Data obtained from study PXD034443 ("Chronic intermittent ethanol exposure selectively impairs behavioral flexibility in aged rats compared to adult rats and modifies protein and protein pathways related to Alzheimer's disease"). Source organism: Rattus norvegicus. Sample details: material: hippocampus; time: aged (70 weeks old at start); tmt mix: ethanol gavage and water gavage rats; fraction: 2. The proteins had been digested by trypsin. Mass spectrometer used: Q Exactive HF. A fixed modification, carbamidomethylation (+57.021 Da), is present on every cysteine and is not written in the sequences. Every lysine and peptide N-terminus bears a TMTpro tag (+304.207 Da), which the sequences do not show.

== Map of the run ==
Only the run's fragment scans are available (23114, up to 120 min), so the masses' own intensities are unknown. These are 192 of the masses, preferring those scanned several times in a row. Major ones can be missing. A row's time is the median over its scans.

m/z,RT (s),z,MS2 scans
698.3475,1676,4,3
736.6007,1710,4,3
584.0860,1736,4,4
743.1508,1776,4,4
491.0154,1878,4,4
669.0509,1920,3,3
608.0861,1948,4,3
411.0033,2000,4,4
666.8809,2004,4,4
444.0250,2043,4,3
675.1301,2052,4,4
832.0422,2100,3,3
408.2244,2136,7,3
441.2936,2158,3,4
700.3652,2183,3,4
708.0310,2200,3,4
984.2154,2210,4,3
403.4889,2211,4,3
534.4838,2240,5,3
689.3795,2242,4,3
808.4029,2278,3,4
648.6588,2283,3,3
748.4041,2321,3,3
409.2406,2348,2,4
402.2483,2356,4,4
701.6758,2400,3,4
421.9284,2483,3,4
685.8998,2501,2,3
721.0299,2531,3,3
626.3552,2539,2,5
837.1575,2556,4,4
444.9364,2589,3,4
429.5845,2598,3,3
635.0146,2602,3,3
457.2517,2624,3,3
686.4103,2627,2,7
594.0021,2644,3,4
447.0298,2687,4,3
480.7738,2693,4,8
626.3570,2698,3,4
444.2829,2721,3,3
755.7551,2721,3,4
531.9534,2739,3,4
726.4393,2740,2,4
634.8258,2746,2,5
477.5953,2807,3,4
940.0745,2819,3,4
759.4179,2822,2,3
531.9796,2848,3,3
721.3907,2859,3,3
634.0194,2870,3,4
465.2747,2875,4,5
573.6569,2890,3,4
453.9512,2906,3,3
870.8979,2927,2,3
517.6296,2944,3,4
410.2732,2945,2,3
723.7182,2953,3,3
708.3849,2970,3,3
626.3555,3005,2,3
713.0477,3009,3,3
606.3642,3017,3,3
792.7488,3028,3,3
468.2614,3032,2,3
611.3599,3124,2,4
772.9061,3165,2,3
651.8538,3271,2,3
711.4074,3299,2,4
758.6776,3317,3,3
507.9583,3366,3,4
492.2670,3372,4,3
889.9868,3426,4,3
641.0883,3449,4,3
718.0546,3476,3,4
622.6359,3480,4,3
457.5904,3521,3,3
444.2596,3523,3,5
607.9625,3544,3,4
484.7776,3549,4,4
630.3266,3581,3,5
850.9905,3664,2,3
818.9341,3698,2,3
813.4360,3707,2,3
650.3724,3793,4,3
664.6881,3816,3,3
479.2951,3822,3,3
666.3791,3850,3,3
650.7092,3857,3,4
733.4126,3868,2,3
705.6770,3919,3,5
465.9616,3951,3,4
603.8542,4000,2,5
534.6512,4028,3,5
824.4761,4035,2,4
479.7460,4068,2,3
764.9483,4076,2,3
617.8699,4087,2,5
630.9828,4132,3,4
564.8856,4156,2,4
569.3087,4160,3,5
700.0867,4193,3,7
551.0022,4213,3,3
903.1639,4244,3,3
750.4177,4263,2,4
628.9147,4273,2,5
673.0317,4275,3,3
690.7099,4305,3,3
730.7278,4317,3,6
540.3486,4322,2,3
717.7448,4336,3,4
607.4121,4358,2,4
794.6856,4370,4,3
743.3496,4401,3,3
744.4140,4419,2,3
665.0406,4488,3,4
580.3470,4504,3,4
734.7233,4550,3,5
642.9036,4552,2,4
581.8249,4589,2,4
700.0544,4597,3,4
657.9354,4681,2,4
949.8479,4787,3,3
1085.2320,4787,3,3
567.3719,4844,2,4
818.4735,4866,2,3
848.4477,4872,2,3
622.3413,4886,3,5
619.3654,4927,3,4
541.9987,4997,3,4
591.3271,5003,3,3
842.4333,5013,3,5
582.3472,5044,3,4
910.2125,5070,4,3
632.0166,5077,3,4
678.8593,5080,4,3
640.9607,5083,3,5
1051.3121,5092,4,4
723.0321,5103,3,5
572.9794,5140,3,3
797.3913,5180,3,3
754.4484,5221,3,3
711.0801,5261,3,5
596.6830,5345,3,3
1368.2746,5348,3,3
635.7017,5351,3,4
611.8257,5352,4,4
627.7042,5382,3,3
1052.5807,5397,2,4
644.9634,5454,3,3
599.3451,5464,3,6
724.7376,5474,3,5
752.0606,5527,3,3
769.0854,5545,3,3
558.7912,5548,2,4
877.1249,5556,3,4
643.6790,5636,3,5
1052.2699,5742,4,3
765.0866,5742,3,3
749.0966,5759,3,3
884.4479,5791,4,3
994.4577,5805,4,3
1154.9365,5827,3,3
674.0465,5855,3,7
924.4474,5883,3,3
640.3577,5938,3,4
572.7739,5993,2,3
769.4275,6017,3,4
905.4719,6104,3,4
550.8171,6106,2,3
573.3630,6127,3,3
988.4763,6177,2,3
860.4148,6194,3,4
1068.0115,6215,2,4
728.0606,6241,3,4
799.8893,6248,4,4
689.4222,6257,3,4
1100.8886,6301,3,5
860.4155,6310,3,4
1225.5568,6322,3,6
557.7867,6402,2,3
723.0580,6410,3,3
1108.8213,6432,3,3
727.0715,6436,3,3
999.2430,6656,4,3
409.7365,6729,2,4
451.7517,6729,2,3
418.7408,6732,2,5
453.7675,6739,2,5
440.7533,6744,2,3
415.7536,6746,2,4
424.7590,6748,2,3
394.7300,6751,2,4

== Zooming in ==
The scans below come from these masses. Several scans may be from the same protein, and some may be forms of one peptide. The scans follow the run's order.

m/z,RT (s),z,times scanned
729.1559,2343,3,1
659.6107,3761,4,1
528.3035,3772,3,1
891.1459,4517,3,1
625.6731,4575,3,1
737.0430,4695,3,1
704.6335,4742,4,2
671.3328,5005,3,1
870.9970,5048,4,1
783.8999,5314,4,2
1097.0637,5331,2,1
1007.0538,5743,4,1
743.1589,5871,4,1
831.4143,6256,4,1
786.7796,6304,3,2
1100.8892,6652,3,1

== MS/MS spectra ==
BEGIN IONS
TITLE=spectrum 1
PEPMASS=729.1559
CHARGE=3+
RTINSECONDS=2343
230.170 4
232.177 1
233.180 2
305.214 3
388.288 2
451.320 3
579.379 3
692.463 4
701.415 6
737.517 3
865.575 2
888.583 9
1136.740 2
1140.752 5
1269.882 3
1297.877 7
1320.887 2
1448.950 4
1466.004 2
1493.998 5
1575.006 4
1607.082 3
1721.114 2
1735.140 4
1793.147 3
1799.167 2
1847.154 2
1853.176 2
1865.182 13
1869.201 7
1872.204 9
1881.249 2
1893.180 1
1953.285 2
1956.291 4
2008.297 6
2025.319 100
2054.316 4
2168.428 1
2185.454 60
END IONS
Peak assignments:
  2185.454 precursor
  888.583 y5
  1297.877 b3
  1493.998 b5
  692.463 y3
  1448.950 y7
  1735.140 b7
  451.320 y1
  1607.082 b6
  579.379 y2
  1269.882 a3
  305.214 cleaved tag
  737.517 b1
  865.575 b2
  1320.887 y6
  1466.004 a5
Top hit: KQKPVLQK - 99%
Source protein: 2-oxoglutarate dehydrogenase complex component E1 (Ogdh, Q5XI78)

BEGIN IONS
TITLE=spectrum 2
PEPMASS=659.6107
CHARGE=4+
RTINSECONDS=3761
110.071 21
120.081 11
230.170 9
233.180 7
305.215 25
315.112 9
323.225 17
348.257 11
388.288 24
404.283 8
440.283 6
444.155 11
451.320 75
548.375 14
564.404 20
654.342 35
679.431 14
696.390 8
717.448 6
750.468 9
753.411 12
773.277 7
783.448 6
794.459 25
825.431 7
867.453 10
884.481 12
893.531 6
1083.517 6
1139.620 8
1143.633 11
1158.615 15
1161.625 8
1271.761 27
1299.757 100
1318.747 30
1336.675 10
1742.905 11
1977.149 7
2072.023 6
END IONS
Peak assignments:
  1299.757 b6
  451.320 y1
  654.342 b3
  1271.761 a6
  305.215 cleaved tag
  794.459 y4
  564.404 y2
  679.431 y3
  753.411 b4
  120.081 Imm-F
  1742.905 b10
  444.155 int PGCE
  867.453 b5
  1336.675 y9
  315.112 int PGC
  2072.023 b13
  893.531 y5
Top hit: SFDVNKPGCEVDDLK - 99%
Source protein: Eukaryotic translation initiation factor 2 subunit 3, X-linked (Eif2s3, P81795) (or a close relative)

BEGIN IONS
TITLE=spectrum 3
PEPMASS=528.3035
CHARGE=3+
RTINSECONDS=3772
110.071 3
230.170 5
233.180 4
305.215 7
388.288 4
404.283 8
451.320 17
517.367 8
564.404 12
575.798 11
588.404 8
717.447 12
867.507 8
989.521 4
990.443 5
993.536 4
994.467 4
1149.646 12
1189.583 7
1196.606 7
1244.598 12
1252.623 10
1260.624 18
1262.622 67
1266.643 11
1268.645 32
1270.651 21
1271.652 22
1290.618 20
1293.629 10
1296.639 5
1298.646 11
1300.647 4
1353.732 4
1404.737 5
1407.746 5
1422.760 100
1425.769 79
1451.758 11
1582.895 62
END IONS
Peak assignments:
  1582.895 precursor
  451.320 y1
  717.447 b4
  1149.646 y7
  305.215 cleaved tag
Top hit: ELGLETYK + a sodium ion in place of a proton (+21.982 Da) (site open) - 40%
Source protein: Amine oxidase [flavin-containing] B (Maob, P19643) (or a close relative), if the peptide is right

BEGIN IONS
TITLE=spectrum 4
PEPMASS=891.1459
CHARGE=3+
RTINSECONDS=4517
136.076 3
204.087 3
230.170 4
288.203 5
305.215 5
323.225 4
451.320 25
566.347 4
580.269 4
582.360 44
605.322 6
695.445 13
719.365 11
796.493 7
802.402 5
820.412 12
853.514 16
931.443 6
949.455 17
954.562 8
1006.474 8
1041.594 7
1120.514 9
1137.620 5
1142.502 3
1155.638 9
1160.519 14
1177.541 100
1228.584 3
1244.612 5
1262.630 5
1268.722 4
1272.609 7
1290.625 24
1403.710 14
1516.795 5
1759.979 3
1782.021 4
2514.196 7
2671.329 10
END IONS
Peak assignments:
  1177.541 b9
  582.360 y2
  451.320 y1
  1290.625 b10
  949.455 b6
  853.514 y5
  1160.519 b9-NH3
  1403.710 b11
  695.445 y3
  820.412 b5
  719.365 b4
  1155.638 y8
  1120.514 b8
  954.562 y6
  1006.474 b7
  796.493 y4
  1041.594 y7
  1272.609 b10-H2O
  931.443 b6-H2O
  605.322 b3
  1262.630 a10
  802.402 b5-H2O
  305.215 cleaved tag
  1137.620 y8-H2O
  1516.795 b12
  1268.722 y9
Top hit: GNENTEGNGLLLNSTGTIMK - 99%
Source protein: Zinc finger FYVE domain-containing protein (Zfyve9, A6JYW0)

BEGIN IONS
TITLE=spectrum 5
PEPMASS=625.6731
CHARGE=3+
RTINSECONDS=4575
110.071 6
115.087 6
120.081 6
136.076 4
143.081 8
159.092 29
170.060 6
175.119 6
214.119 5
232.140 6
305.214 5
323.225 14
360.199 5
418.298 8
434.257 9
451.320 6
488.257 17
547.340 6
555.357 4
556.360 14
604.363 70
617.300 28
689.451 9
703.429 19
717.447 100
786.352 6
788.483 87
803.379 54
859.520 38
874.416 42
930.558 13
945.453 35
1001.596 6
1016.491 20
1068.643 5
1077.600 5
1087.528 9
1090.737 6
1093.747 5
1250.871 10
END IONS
Peak assignments:
  717.447 b4
  788.483 b5
  604.363 b3
  803.379 y6
  874.416 y7
  859.520 b6
  945.453 y8
  159.092 Imm-W
  617.300 y5
  1016.491 y9
  488.257 y4
  930.558 b7
  1087.528 y10
  434.257 b1
  689.451 a4
  143.081 int AA
  175.119 y1
  547.340 b2
  115.087 int AA-CO
  1001.596 b8
  786.352 y6-NH3
  232.140 y2
  305.214 cleaved tag
  360.199 y3
  214.119 int AAA
Top hit: ELGLAAAAAWEQQGR - 99%
Source protein: F-box and leucine-rich repeat protein 17 (Fbxl17, A0ABK0KYW3)

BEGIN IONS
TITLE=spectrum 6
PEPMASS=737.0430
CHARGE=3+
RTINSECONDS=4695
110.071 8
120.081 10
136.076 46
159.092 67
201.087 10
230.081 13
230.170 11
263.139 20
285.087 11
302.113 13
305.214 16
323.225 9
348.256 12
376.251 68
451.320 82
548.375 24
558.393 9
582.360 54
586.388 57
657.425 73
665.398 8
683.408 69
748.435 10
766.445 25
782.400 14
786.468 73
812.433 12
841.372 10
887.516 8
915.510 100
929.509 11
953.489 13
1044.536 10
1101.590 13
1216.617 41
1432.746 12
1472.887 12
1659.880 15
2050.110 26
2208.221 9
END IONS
Peak assignments:
  915.510 b6
  451.320 y1
  657.425 b4
  786.468 b5
  683.408 y3
  376.251 b1
  159.092 Imm-W
  586.388 b3
  582.360 y2
  136.076 Imm-Y
  1216.617 b8
  766.445 y4-CH4SO
  305.214 cleaved tag
  1101.590 b7
  302.113 int WD
  348.256 a1
  812.433 y4-H2O
  929.509 y5-CH4SO
  1044.536 y6-CH4SO
  201.087 int AE
  558.393 a3
  887.516 a6
  665.398 y3-H2O
Top hit: APLAEEWDYM(ox)TMK - 99%
Source protein: Amine oxidase [flavin-containing] B (Maob, P19643)

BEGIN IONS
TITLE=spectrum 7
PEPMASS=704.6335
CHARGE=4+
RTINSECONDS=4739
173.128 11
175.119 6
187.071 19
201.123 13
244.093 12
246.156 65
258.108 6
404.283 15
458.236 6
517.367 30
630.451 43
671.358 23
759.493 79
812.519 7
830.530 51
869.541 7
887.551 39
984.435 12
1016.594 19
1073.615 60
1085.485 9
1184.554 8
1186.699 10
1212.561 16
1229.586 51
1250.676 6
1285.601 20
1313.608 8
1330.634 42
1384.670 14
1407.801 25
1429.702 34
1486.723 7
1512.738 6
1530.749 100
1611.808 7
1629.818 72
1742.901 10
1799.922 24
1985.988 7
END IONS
Peak assignments:
  1530.749 y15
  759.493 b4
  1629.818 y16
  246.156 y2
  1073.615 b8
  830.530 b5
  1229.586 y12
  630.451 b3
  1330.634 y13
  887.551 b6
  1429.702 y14
  517.367 b2
  1799.922 y18
  671.358 y6
  187.071 int GE
  1016.594 b7
  1212.561 y12-NH3
  404.283 b1
  201.123 int VT
  244.093 int GEG
  173.128 int VT-CO
  1742.901 y17
  1186.699 b9
  1313.608 y13-NH3
  1611.808 y16-H2O
  869.541 b6-H2O
  812.519 b5-H2O
  1985.988 y20
  175.119 y1
  1512.738 y15-H2O
  458.236 y4
  258.108 int EAG
Top hit: VLLEAGEGLVTVTPTTGSDGRPDAR - 99%
Source protein: Dipeptidyl peptidase 3 (Dpp3, O55096)

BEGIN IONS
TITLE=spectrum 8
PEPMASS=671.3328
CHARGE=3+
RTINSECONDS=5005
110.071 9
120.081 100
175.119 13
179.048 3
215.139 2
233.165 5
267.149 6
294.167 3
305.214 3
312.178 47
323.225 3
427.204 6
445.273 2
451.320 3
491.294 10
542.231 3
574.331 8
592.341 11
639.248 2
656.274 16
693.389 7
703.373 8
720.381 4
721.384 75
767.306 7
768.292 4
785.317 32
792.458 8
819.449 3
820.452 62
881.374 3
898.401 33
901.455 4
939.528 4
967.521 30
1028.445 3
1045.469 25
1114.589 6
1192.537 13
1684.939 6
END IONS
Peak assignments:
  120.081 Imm-F
  721.384 b3
  820.452 b4
  312.178 y2
  898.401 y7
  785.317 y6
  967.521 b5
  1045.469 y8
  656.274 y5
  175.119 y1
  1192.537 y9
  592.341 b2
  491.294 b1
  110.071 Imm-H
  703.373 b3-H2O
  574.331 b2-H2O
  792.458 a4
  693.389 a3
  767.306 y6-H2O
  1114.589 b6
  427.204 y3
  939.528 a5
  768.292 y6-NH3
  305.214 cleaved tag
  1028.445 y8-NH3
  881.374 y7-NH3
  294.167 y2-H2O
  542.231 y4
  639.248 y5-NH3
Top hit: WTEVFFLENDDHR - 99%
Source protein: Zinc finger FYVE domain-containing protein (Zfyve9, A6JYW0)

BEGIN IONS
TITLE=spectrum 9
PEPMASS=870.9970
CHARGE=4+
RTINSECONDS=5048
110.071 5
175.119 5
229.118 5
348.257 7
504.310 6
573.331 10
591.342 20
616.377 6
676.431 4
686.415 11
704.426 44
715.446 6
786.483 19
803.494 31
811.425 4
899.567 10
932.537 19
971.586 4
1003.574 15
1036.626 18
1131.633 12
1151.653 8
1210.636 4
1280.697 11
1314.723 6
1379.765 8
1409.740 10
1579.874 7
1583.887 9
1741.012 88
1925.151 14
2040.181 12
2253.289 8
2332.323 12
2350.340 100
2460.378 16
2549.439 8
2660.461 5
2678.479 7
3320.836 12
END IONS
Peak assignments:
  2350.340 y18
  704.426 b4
  803.494 b5
  591.342 b3
  786.483 y7
  932.537 b6
  1036.626 y9
  2460.378 y19-H2O
  1003.574 b7
  1925.151 y14
  1131.633 b8
  2040.181 y15
  2332.323 y18-H2O
  686.415 b4-H2O
  1280.697 y11
  899.567 y8
  573.331 b3-H2O
  1379.765 y12
  2253.289 y17
  1151.653 y10
  2549.439 y20
  2678.479 y21
  348.257 a1
  715.446 y6
  504.310 b2
  616.377 y5
  110.071 Imm-H
  175.119 y1
  229.118 int VE
  2660.461 y21-H2O
  971.586 int PNVDKL
  676.431 a4
Top hit: AQSLVEAQPNVDKLVEDHLAVQSLIR - 99%
Source protein: 2-oxoglutarate dehydrogenase complex component E1 (Ogdh, Q5XI78)

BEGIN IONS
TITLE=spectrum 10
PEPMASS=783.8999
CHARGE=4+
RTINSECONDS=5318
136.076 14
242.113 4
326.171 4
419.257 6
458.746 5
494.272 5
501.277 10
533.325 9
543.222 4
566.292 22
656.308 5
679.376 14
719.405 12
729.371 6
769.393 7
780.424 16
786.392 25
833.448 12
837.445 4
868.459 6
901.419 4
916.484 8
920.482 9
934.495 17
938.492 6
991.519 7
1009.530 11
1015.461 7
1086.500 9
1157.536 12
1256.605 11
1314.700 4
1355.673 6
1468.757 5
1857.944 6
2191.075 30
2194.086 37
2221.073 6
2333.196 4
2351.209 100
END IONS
Peak assignments:
  786.392 y7
  566.292 b2
  780.424 b4
  679.376 b3
  1157.536 y11
  1256.605 y12
  1009.530 b7
  501.277 y4
  1086.500 y10
  920.482 b6-H2O
  1015.461 y9
  991.519 b7-H2O
  938.492 b6
  729.371 y6
  419.257 b1
  1355.673 y13
  1468.757 y14
  656.308 int PLDGCI
  901.419 y8
  326.171 int PLD
  543.222 int PLDGC
  837.445 b5
Top hit: NM(ox)ITGTAPLDGCILVVAANDGPMPQTR - 99%
Source protein: Elongation factor Tu, mitochondrial (Tufm, P85834)

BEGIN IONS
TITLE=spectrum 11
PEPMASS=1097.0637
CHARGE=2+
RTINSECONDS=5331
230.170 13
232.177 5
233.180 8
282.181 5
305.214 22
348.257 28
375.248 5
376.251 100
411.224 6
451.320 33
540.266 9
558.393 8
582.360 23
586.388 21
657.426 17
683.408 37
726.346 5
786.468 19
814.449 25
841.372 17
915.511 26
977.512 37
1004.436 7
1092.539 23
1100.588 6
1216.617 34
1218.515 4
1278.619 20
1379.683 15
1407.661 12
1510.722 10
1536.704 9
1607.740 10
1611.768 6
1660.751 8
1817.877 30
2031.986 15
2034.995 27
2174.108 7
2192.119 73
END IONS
Relative to scan 6, this peptide measures about 15.99 Da lighter. Recurring here: that scan's b3, b4, b5, b6, b8, y1, y2 and y3.
Peak assignments:
  376.251 b1
  977.512 y5
  683.408 y3
  1216.617 b8
  451.320 y1
  1817.877 y12
  348.257 a1
  915.511 b6
  814.449 y4
  582.360 y2
  1092.539 y6
  305.214 cleaved tag
  586.388 b3
  1278.619 y7
  786.468 b5
  657.426 b4
  1379.683 b9
  1407.661 y8
  1607.740 y10
  1510.722 b10
  1536.704 y9
  540.266 int PLAEE
  558.393 a3
  411.224 int PLAE
  1611.768 b11
  282.181 int PLA
  726.346 int PLAEEW
Top hit: APLAEEWDYMTMK - 99%
Source protein: Amine oxidase [flavin-containing] B (Maob, P19643)

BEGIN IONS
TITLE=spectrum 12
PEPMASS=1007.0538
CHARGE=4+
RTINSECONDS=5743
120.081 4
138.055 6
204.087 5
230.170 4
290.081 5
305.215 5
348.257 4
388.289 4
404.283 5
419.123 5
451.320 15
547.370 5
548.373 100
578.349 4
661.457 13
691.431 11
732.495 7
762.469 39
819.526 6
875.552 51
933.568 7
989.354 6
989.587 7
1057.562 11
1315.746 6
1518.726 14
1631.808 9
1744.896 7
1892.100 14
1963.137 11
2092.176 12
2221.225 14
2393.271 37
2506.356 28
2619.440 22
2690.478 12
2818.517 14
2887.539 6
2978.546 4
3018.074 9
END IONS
Peak assignments:
  548.373 y2
  875.552 b6
  762.469 b5
  2393.271 b18
  2506.356 b19
  2619.440 b20
  451.320 y1
  2221.225 b16
  1892.100 b13
  661.457 y3
  2092.176 b15
  2690.478 b21
  1963.137 b14
  691.431 b4
  732.495 y4
  933.568 y6
  1315.746 b10
  819.526 y5
  404.283 b1
  305.215 cleaved tag
  290.081 int EC
  578.349 b3
Top hit: VSSIAIPDLDGSKAEEGDILAECINSALPK - 99%
Source protein: Adenomatous polyposis coli protein (Apc, P70478)

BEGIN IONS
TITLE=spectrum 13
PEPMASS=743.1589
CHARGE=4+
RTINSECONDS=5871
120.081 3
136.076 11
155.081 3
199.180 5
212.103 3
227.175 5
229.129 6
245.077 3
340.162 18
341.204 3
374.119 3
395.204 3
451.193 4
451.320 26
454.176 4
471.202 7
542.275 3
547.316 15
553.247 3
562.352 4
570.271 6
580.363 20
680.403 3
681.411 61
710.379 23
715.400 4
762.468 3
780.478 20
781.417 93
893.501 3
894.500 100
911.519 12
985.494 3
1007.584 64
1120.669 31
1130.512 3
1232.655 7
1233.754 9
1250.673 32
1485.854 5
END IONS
Peak assignments:
  894.500 b5
  781.417 b4
  1007.584 b6
  681.411 y3
  1250.673 y9
  1120.669 b7
  451.320 y1
  710.379 b3
  580.363 y2
  780.478 y4
  340.162 int PGGQ
  547.316 b2
  911.519 y5
  136.076 Imm-Y
  1233.754 b8
  1232.655 y9-H2O
  471.202 int PGGQM
  570.271 int PGGQMV
  227.175 int LL
  199.180 int LL-CO
  562.352 y2-H2O
  374.119 int DEE
  893.501 y5-H2O
  245.077 int DE
  212.103 int PGG
  762.468 y4-H2O
  155.081 int PG
Top hit: NQYALLLIIDEEPGGQMVTEK - 99%
Source protein: Inactive dipeptidyl peptidase 10 (Dpp10, Q6Q629)

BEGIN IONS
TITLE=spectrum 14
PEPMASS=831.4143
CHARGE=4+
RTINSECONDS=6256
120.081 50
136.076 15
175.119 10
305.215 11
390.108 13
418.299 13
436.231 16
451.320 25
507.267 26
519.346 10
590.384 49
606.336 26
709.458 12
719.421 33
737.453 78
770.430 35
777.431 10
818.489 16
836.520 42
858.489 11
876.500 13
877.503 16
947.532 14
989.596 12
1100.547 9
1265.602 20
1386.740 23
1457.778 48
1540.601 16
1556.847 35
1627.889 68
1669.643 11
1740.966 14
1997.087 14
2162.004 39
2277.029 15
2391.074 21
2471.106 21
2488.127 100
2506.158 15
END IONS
Peak assignments:
  2488.127 b19-NH3
  737.453 b4
  120.081 Imm-F
  590.384 b3
  836.520 b5
  719.421 y7
  606.336 y6
  507.267 y5
  818.489 y8
  436.231 y4
  947.532 y9
  418.299 b1
  709.458 a4
  305.215 cleaved tag
  175.119 y1
  519.346 b2
Top hit: ITAFVPNDGCLNFIEENDEVLVAGFGR plus a sodium ion in place of a proton (+21.982 Da), site not determined - 40%
Source protein: Small ribosomal subunit protein uS12 (Rps23, P62268), if the peptide is right

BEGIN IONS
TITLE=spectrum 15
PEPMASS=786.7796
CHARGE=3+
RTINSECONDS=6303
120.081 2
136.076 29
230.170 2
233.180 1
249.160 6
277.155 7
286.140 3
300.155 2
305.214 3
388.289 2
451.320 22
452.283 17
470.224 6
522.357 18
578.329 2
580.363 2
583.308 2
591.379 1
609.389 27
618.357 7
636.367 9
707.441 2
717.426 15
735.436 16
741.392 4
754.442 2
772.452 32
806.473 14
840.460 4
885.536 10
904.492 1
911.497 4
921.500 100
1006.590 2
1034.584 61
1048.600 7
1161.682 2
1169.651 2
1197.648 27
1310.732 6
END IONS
Peak assignments:
  921.500 b6
  1034.584 b7
  772.452 y4
  136.076 Imm-Y
  609.389 y3
  1197.648 b8
  451.320 y1
  522.357 y2
  452.283 b1
  735.436 b4
  717.426 b4-H2O
  806.473 b5
  885.536 y5
  636.367 b3
  1048.600 y6
  618.357 b3-H2O
  277.155 int LY
  470.224 int PSVAD
  1310.732 b9
  249.160 int LY-CO
  305.214 cleaved tag
  286.140 int VAD
  754.442 y4-H2O
  1169.651 a8
  1006.590 a7
  583.308 int PSVADL
  707.441 a4
  120.081 Imm-F
  300.155 int ADL
  1161.682 y7
  591.379 y3-H2O
Top hit: FPSVADLYLYLYSAK - 99%
Source protein: Glycine--tRNA ligase (Gars1, Q5I0G4)

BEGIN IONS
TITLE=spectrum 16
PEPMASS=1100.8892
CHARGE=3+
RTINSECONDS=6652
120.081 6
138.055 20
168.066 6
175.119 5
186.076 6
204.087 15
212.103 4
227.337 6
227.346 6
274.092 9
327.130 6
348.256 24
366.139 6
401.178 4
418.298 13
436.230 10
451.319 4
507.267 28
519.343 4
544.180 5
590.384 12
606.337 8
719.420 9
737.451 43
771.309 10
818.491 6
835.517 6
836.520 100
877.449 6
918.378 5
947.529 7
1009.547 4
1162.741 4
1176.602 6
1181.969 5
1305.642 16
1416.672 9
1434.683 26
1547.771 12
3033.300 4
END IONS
Peak assignments:
  836.520 b5
  737.451 b4
  507.267 y5
  1434.683 y13
  1305.642 y12
  418.298 b1
  1547.771 y14
  590.384 b3
  436.230 y4
  1416.672 y13-H2O
  719.420 y7
  606.337 y6
  947.529 y9
  818.491 y8
  327.130 int PND
  1176.602 y11
  120.081 Imm-F
  175.119 y1
  544.180 int PNDGC
  212.103 int PN
  519.343 b2
Top hit: ITAFVPNDGCLNFIEENDEVLVAGFGR - 99%
Source protein: Small ribosomal subunit protein uS12 (Rps23, P62268)

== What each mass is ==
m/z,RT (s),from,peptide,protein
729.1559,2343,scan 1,KQKPVLQK,Ogdh
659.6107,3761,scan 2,SFDVNKPGCEVDDLK,Eif2s3 (or a close relative)
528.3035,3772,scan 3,ELGLETYK with a sodium ion in place of a proton (+21.982 Da); the site is not settled (only a guess),"Maob (or a close relative), if the peptide is right"
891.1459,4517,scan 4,GNENTEGNGLLLNSTGTIMK,Zfyve9
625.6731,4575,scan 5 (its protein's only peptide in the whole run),ELGLAAAAAWEQQGR,Fbxl17 (rests on one peptide)
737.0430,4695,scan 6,APLAEEWDYM(ox)TMK,Maob
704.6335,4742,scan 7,VLLEAGEGLVTVTPTTGSDGRPDAR,Dpp3
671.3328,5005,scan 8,WTEVFFLENDDHR,Zfyve9
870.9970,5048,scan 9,AQSLVEAQPNVDKLVEDHLAVQSLIR,Ogdh
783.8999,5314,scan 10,NM(ox)ITGTAPLDGCILVVAANDGPMPQTR,Tufm
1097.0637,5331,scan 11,APLAEEWDYMTMK,Maob
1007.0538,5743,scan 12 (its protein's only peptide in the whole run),VSSIAIPDLDGSKAEEGDILAECINSALPK,Apc (rests on one peptide)
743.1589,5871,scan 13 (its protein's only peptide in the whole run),NQYALLLIIDEEPGGQMVTEK,Dpp10 (rests on one peptide)
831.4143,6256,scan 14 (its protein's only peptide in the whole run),"ITAFVPNDGCLNFIEENDEVLVAGFGR plus a sodium ion in place of a proton (+21.982 Da), site not determined (only a guess)","Rps23, if the peptide is right (rests on one peptide)"
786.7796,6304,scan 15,FPSVADLYLYLYSAK,Gars1
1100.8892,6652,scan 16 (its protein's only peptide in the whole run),ITAFVPNDGCLNFIEENDEVLVAGFGR,Rps23 (rests on one peptide)

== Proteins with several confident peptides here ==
- Scans 1 and 9: 2 peptides of 2-oxoglutarate dehydrogenase complex component E1 (Ogdh, Q5XI78). These scans cover residues 110-135 and 532-539 of its 1023 residues.
- Scans 4 and 8: 2 peptides of Zinc finger FYVE domain-containing protein (Zfyve9, A6JYW0). These scans cover residues 498-517 and 1284-1296 of its 1398 residues.